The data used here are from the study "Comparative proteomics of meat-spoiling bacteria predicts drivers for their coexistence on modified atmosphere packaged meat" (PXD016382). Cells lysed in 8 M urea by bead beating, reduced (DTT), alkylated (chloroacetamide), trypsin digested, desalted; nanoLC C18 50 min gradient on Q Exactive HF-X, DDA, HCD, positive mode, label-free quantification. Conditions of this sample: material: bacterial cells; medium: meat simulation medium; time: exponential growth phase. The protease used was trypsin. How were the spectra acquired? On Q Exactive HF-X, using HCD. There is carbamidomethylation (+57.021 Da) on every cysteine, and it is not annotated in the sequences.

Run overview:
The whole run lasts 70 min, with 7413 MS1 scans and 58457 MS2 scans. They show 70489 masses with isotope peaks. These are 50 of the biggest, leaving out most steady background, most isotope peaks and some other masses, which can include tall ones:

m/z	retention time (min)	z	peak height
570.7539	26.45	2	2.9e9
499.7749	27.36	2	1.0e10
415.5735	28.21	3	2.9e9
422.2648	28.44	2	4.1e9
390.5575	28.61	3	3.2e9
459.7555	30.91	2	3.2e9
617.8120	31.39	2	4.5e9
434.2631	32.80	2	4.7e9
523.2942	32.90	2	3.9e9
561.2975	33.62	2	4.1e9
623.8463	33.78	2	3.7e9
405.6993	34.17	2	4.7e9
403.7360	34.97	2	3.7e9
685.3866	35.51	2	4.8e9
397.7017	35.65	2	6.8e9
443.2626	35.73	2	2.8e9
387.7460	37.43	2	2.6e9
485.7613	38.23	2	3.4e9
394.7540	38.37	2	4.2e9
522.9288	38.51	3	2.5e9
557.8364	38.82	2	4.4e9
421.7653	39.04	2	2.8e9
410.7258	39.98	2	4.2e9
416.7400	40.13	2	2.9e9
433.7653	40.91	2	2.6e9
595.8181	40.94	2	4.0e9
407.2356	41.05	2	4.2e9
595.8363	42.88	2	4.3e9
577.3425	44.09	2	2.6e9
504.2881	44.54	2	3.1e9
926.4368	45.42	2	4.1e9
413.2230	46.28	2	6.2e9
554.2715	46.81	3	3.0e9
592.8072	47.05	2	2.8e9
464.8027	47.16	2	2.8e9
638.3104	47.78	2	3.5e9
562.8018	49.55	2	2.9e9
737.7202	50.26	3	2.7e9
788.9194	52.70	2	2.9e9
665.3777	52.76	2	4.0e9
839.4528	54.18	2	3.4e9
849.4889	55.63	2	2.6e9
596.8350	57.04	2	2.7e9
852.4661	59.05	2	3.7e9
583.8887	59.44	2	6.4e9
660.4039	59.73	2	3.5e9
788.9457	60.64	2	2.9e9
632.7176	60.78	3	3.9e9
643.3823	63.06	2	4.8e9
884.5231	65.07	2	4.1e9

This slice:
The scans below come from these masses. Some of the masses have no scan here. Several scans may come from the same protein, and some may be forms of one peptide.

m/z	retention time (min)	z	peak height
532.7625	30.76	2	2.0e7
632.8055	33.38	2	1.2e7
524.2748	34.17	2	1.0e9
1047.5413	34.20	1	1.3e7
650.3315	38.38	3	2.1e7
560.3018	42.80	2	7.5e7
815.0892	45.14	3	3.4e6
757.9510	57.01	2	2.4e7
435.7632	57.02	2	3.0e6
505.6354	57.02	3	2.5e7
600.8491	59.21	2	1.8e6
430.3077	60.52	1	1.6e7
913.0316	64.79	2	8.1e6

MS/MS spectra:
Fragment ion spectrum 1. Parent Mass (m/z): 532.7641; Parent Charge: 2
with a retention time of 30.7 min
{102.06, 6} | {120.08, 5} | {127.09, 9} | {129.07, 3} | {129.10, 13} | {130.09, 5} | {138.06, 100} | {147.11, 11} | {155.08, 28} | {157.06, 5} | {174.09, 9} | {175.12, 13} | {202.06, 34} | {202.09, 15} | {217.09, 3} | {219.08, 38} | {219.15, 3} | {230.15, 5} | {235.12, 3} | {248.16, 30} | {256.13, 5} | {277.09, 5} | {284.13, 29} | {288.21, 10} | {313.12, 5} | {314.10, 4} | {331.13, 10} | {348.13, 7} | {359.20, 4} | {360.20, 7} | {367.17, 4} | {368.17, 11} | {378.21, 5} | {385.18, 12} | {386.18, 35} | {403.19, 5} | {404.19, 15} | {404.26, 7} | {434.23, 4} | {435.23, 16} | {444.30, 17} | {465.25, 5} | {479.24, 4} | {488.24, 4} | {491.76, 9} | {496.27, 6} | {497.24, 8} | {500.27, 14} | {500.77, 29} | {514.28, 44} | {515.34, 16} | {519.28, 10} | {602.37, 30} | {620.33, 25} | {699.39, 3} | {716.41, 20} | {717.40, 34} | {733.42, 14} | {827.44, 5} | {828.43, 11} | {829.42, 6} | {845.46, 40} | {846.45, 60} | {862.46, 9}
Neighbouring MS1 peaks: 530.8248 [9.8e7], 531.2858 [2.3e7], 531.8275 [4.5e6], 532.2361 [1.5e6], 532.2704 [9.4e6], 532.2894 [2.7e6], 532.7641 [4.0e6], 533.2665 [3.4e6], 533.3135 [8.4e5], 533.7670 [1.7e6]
Peak annotations: y1 (175.12); y2 (288.21); y4 (444.30); y6 (602.37); y7 (717.40); y8 (846.45); y9++ (497.24); b2 (219.08); b3 (348.13); y7-H2O (699.39); y8-H2O (828.43); y8-NH3 (829.42); y9-CH4SO++ (465.25); y9-H2O++ (488.24); b2-CH4SO (155.08); b3-CH4SO (284.13); prec-CH4SO++ (500.77); internal N[Deamidated]SAG (331.13); immonium E (102.06)
Peptide call: AM[Oxidation]EN[Deamidated]SAGVLR - 98%

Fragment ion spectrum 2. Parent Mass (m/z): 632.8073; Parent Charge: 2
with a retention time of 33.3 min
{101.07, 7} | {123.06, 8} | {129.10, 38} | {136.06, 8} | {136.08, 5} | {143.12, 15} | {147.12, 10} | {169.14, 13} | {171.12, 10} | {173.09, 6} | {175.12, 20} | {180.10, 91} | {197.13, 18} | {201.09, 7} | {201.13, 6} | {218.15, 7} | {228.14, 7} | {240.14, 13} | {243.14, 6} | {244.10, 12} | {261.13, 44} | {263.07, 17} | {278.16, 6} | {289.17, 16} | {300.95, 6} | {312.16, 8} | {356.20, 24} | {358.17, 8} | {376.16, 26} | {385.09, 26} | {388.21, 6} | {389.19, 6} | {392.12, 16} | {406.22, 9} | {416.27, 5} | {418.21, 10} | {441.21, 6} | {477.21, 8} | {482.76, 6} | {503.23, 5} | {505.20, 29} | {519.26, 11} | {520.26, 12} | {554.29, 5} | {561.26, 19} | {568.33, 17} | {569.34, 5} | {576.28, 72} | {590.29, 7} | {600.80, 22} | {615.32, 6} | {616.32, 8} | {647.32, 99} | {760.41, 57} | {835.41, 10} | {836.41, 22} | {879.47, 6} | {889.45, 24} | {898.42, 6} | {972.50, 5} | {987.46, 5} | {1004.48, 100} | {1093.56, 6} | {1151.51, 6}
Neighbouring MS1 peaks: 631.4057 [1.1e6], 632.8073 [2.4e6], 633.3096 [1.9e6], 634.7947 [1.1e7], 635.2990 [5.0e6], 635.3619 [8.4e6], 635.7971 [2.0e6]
Peak annotations: y1 (175.12); y2 (289.17); y3 (418.21); y4 (519.26); y5 (576.28); y6 (647.32); y7 (760.41); y8 (889.45); y9 (1004.48); y10 (1151.51); b2 (261.13); b3 (376.16); b4 (505.20); b2-CH4SO (197.13); b3-CH4SO (312.16); b4-CH4SO (441.21); b5-CH4SO (554.29); a4 (477.21); prec-CH4SO++ (600.80); internal EL (243.14); internal M[Oxidation]D (263.07); internal DEL (358.17); internal M[Oxidation]DE (392.12)
Peptide call: LM[Oxidation]DELAGTENR - 99%

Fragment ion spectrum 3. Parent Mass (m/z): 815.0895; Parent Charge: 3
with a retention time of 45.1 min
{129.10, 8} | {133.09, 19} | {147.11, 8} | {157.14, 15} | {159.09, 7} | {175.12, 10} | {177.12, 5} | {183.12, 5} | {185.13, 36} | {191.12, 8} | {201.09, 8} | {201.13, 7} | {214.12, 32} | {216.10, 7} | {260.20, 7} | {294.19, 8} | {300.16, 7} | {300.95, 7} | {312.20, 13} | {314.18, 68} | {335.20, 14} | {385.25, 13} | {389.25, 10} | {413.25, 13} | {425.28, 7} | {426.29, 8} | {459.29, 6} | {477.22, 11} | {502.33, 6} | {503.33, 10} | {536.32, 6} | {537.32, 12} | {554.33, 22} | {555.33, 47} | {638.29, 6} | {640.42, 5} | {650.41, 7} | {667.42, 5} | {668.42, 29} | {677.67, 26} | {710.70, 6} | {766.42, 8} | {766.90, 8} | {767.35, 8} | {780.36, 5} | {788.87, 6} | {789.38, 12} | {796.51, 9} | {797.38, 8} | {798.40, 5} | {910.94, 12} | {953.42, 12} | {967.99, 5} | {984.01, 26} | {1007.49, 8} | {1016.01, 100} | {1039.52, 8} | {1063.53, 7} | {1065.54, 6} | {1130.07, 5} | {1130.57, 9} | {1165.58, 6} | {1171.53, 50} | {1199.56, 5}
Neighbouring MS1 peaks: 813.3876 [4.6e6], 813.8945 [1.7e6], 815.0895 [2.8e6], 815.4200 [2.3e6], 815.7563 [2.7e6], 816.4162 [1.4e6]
Peak annotations: y1 (175.12); y10 (1063.53); y16++ (910.94); y18++ (1016.01); y19++ (1065.54); y19+++ (710.70); y20++ (1130.07); y21++ (1165.58); b2 (185.13); b3 (314.18); b4 (413.25); y4-H2O (426.29); y18-CH4SO++ (984.01); y18-NH3++ (1007.49); a2 (157.14); a4 (385.25); internal SAG (216.10); internal AEV (300.16); y20++ isotope (1130.57)
Peptide call: IAEVPLNEEEQKAM[Oxidation]ENSAGVLR - 90%

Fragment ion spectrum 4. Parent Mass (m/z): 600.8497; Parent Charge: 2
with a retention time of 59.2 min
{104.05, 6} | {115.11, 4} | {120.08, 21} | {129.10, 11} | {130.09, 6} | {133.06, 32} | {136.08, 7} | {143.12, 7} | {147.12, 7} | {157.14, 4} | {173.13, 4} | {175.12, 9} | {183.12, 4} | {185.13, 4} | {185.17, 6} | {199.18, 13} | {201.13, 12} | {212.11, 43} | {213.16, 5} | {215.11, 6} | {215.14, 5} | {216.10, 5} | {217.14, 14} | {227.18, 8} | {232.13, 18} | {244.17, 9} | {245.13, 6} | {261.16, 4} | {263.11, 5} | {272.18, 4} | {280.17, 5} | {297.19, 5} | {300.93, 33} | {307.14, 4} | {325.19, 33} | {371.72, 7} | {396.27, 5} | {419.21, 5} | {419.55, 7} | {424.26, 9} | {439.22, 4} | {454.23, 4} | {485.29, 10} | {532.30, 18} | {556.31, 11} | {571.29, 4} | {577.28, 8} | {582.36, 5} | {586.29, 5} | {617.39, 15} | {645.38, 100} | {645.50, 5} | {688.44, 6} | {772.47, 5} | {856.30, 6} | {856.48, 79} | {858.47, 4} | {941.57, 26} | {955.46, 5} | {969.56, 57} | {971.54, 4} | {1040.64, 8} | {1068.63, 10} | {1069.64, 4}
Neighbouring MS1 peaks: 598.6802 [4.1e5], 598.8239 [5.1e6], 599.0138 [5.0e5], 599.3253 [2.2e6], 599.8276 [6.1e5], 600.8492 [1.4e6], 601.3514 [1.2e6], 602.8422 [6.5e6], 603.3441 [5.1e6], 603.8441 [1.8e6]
Peak annotations: y1 (133.06); y2 (232.13); y5 (556.31); b3 (419.21); b4 (532.30); b5 (645.38); b6++ (371.72); b7 (856.48); b8 (969.56); b8++ (485.29); b9 (1068.63); y2-NH3 (215.11); a5 (617.39); a8 (941.57); a9 (1040.64); internal LV-CO (185.17); internal LI-CO (199.18); internal PN (212.11); internal LV (213.16); internal LI (227.18); internal IPN (325.19); internal PNLV (424.26); immonium F (120.08)
Peptide call: RFDLIPNLVN - 99%

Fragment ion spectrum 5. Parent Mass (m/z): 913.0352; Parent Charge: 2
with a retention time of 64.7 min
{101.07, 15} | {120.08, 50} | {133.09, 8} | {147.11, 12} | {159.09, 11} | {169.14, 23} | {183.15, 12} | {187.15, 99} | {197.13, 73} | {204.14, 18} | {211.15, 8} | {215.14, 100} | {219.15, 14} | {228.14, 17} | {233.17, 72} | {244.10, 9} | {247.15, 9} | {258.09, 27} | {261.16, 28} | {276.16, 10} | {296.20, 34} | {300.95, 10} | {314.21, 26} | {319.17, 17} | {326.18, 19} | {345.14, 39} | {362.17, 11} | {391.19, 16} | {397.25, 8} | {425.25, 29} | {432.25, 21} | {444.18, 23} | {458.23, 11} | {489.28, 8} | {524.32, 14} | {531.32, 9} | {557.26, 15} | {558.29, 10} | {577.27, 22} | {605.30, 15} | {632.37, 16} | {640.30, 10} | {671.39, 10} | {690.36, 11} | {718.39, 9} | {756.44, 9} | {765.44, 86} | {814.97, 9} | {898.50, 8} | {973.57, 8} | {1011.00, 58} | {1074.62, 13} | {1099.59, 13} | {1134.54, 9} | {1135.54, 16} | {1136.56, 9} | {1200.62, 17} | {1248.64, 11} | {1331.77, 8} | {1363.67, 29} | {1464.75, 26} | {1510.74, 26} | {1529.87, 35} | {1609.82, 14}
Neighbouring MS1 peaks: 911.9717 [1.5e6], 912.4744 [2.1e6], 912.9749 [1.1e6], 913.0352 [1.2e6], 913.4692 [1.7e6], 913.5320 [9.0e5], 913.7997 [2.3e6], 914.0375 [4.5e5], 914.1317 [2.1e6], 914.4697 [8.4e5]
Peak annotations: none made
Peptide call: no confident match

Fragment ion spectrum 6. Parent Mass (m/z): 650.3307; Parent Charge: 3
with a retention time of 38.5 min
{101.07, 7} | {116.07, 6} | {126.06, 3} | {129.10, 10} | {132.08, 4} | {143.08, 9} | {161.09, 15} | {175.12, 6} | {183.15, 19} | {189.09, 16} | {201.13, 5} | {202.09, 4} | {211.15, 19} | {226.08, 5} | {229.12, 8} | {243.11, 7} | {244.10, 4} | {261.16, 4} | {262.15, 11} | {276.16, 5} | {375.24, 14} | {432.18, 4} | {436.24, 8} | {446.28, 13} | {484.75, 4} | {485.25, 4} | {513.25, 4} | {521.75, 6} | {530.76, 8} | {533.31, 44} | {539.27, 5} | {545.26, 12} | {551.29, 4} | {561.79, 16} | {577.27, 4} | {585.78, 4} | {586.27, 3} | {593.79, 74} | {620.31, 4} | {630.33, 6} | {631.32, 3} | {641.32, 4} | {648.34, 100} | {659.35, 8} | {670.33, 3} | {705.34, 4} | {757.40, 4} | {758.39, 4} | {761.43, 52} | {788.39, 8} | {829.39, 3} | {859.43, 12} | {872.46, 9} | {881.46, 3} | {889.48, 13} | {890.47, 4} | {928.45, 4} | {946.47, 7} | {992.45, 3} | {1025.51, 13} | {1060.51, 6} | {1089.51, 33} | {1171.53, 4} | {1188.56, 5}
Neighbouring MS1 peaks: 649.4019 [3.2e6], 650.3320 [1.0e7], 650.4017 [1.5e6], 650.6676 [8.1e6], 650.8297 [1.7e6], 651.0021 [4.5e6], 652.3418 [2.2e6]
Peak annotations: y1 (175.12); y2 (262.15); y3 (375.24); y4 (446.28); y5 (533.31); y6 (648.34); y7 (761.43); y8 (889.48); b2 (189.09); b4 (432.18); b6 (659.35); b7 (788.39); b8 (859.43); b9 (946.47); b10 (1060.51); b10++ (530.76); b11 (1188.56); y6-H2O (630.33); y8-NH3 (872.46); y8-H2O++ (436.24); b9-H2O (928.45); b10-H2O++ (521.75); b11-NH3 (1171.53); b11-H2O++ (585.78); b11-NH3++ (586.27); a2 (161.09); internal LS (201.13); internal SN (202.09); internal NE-H2O (226.08); internal VE (229.12); internal NQ (243.11); internal NE (244.10); immonium Q (101.07)
Peptide call: STNEKVEASNQLDSALSR - 90%

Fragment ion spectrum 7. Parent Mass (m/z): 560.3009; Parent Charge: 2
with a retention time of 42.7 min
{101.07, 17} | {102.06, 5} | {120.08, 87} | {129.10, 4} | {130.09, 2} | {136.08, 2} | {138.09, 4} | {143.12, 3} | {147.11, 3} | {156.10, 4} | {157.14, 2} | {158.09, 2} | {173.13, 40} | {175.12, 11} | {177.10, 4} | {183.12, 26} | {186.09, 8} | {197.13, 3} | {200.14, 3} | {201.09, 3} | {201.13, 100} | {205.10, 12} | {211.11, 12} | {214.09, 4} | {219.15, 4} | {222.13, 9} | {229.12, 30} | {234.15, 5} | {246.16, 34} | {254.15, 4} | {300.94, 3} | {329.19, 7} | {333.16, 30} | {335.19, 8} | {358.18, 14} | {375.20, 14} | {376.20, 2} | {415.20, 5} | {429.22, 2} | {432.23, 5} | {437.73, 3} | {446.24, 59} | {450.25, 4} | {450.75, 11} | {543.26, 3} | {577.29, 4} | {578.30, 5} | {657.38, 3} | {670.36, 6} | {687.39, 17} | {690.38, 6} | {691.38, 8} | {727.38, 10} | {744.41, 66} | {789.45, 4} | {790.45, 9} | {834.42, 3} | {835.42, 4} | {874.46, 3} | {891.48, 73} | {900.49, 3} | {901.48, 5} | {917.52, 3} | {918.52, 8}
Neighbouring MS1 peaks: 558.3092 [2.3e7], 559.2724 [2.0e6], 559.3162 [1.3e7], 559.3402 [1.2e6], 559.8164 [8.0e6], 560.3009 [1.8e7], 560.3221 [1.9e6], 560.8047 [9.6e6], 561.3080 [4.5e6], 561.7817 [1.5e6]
Peak annotations: y1 (175.12); y2 (246.16); y3 (375.20); y4 (446.24); y6 (687.39); y7 (744.41); y8 (891.48); b2 (229.12); y1-NH3 (158.09); y4-NH3 (429.22); y6-NH3 (670.36); y6-H2O++ (335.19); y8-NH3 (874.46); y8-NH3++ (437.73); b2-H2O (211.11); b3-H2O (358.18); b4-H2O (415.20); b7-H2O (727.38); a1 (102.06); a2 (201.13); internal FG-CO (177.10); internal GQ (186.09); internal AE (201.09); internal FG (205.10); internal FGQ (333.16); internal VFGQ (432.23); immonium Q (101.07); immonium F (120.08)
Peptide call: EVFGQIAEAR - 99%

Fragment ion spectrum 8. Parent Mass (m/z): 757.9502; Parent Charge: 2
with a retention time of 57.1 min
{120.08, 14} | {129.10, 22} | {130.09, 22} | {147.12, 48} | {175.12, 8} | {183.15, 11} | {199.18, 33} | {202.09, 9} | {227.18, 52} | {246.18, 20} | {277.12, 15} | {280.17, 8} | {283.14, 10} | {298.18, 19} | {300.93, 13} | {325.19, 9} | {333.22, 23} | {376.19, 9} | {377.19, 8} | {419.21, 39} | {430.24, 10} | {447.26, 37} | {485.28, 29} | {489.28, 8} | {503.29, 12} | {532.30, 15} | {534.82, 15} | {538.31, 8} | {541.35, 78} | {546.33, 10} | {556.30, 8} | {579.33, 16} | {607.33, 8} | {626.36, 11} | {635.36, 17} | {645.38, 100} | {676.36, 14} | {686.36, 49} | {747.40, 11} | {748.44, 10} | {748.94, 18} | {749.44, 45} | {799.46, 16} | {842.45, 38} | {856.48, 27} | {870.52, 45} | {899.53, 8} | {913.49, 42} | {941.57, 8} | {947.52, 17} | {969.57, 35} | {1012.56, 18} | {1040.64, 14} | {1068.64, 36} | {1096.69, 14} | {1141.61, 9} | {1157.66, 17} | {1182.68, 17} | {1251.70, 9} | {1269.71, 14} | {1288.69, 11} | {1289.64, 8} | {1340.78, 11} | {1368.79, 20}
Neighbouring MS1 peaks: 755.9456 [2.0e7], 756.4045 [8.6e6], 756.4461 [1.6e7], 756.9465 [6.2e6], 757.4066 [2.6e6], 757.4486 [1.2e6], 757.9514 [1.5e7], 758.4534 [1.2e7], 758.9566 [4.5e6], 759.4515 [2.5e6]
Compared with scan 4, the neutral mass is about 314.20 Da heavier. Recurring here: scan 4's b3, b4, b5, b7, b8, b8++ and b9. Shifted by that mass: that scan's y1 to 447.26 (y4 here), y2 to 546.33 (y5 here), y5 to 870.52 (y8 here).
Peak annotations: y1 (147.12); y2 (246.18); y3 (333.22); y4 (447.26); y5 (546.33); y8 (870.52); y10 (1096.69); b3 (419.21); b4 (532.30); b5 (645.38); b7 (856.48); b8 (969.57); b8++ (485.28); b9 (1068.64); b9++ (534.82); b10 (1182.68); b11 (1269.71); b11++ (635.36); b12 (1368.79); y1-H2O (129.10); y1-NH3 (130.09); y4-NH3 (430.24); y12-H2O (1340.78); b11-H2O (1251.70); b11-H2O++ (626.36); a8 (941.57); a9 (1040.64); prec-H2O++ (748.94); prec-NH3++ (749.44); internal NS (202.09); internal IPN (325.19); internal FDL (376.19); internal FDLI (489.28); internal PNLVN (538.31); immonium F (120.08)
Peptide call: RFDLIPNLVNSVK - 99%
Apparently also in the isolation window: ILFEVAGVPEDVAR/2 at m/z 757.93, with y1 (175.12); b2 (227.18); b4 (503.29); y6 (686.36); y8 (842.45); y9 (913.49); y10 (1012.56)

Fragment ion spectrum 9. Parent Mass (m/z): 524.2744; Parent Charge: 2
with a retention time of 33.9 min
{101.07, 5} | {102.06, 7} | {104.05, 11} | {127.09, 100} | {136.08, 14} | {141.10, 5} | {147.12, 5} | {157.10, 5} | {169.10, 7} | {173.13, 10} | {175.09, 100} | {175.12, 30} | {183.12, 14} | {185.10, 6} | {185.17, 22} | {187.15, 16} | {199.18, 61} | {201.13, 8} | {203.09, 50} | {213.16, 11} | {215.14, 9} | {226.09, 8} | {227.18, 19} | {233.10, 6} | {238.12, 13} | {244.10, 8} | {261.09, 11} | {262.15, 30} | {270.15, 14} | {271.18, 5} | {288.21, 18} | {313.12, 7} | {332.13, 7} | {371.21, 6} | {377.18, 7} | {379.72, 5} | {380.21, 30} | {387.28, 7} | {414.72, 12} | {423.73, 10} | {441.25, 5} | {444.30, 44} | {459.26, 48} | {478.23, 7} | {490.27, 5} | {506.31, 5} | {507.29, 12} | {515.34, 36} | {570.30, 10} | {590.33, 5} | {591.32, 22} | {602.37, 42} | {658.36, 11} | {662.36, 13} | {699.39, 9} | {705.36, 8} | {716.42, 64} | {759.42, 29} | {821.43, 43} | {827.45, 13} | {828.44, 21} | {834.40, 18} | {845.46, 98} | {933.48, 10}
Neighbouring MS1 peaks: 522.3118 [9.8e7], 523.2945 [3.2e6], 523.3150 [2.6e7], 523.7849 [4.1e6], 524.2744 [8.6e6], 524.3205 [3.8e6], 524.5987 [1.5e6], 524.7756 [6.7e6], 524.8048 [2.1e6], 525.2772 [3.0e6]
Relative to scan 1, the neutral mass is about 16.98 Da lighter. The peaks in common include scan 1's y1, y2, y4 and y6.
Peak annotations: y1 (175.12); y2 (288.21); y3 (387.28); y4 (444.30); y5 (515.34); y6 (602.37); y7 (716.42); y8 (845.46); b2 (203.09); b3 (332.13); y2-NH3 (271.18); y7-NH3 (699.39); y8-H2O (827.45); y8-NH3 (828.44); y8-NH3++ (414.72); a2 (175.09); internal GV (157.10); internal VL-CO (185.17); internal VL (213.16); internal EN-H2O (226.09); internal ME-CO (233.10); internal EN (244.10); internal ME (261.09); immonium E (102.06); immonium M (104.05)
Peptide call: AMENSAGVLR - 99%

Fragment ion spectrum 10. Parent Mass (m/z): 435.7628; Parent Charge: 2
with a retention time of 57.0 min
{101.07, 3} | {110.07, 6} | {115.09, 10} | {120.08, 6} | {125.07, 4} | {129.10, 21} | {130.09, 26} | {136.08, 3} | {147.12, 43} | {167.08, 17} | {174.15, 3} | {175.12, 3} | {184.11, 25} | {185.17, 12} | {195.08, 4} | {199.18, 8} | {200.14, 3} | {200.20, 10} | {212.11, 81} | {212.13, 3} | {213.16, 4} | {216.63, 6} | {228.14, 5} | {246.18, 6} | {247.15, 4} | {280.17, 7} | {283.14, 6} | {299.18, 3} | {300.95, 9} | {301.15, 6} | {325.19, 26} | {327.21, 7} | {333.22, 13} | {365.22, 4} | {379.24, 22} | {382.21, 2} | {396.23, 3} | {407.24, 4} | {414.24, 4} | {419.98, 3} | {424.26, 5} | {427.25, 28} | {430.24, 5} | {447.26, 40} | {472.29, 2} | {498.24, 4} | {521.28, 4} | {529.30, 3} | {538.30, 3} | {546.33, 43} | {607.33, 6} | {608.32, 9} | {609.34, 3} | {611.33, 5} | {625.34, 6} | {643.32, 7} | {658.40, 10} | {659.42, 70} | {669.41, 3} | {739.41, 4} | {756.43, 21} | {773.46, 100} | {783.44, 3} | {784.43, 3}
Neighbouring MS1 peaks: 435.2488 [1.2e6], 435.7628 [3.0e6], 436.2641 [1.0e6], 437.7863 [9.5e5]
Compared with scan 8, this peptide measures about 644.37 Da lighter. The two peak together, so the shorter may have broken off the longer in the ion source. Shared peaks include scan 8's y1, y2, y3, y4 and y5. Moved by the same mass: that scan's b7 to 212.11 (b2 here), b8 to 325.19 (b3 here), b9 to 424.26 (b4 here), b10 to 538.30 (b5 here), b11 to 625.34 (b6 here).
Peak annotations: y1 (147.12); y2 (246.18); y3 (333.22); y4 (447.26); y5 (546.33); y6 (659.42); y7 (773.46); b2 (212.11); b3 (325.19); b4 (424.26); b5 (538.30); b6 (625.34); y1-H2O (129.10); y1-NH3 (130.09); y4-NH3 (430.24); y5-NH3 (529.30); y7-NH3 (756.43); b2-NH3 (195.08); b4-NH3 (407.24); b5-NH3 (521.28); b6-H2O (607.33); b6-NH3 (608.32); a2 (184.11); prec-NH3++ (427.25); internal LV-CO (185.17); internal NL-CO (200.14); internal LV (213.16); internal NL (228.14); internal VNS-H2O (283.14); internal VNS (301.15); internal NLV (327.21); internal LVNS (414.24)
Peptide call: PNLVNSVK - 99%

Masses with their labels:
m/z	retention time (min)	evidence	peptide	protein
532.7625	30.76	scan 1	AM[Oxidation]EN[Deamidated]SAGVLR	ldh
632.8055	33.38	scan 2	LM[Oxidation]DELAGTENR	lemA
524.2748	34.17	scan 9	AMENSAGVLR	ldh
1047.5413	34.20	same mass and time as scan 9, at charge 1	AMENSAGVLR	ldh
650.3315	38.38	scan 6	STNEKVEASNQLDSALSR	lemA
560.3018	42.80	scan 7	EVFGQIAEAR	lemA
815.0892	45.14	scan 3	IAEVPLNEEEQKAM[Oxidation]ENSAGVLR	ldh
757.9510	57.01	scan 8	RFDLIPNLVNSVK	lemA
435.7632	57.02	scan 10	PNLVNSVK	lemA
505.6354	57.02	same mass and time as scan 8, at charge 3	RFDLIPNLVNSVK	lemA
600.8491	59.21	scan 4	RFDLIPNLVN	lemA
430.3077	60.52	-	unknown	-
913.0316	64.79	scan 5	unknown	-

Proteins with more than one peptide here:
- Scans 1, 3 and 9: 2 peptides of L-lactate dehydrogenase (ldh, A0A2X0QQL6). These scans cover residues 286-307 of its 321 residues.
- Scans 2, 4, 6, 7, 8 and 10: 6 peptides of LemA family protein (lemA, A0A1D2KQS5). These scans cover residues 50-62, 70-79, 87-104 and 124-134 of its 188 residues.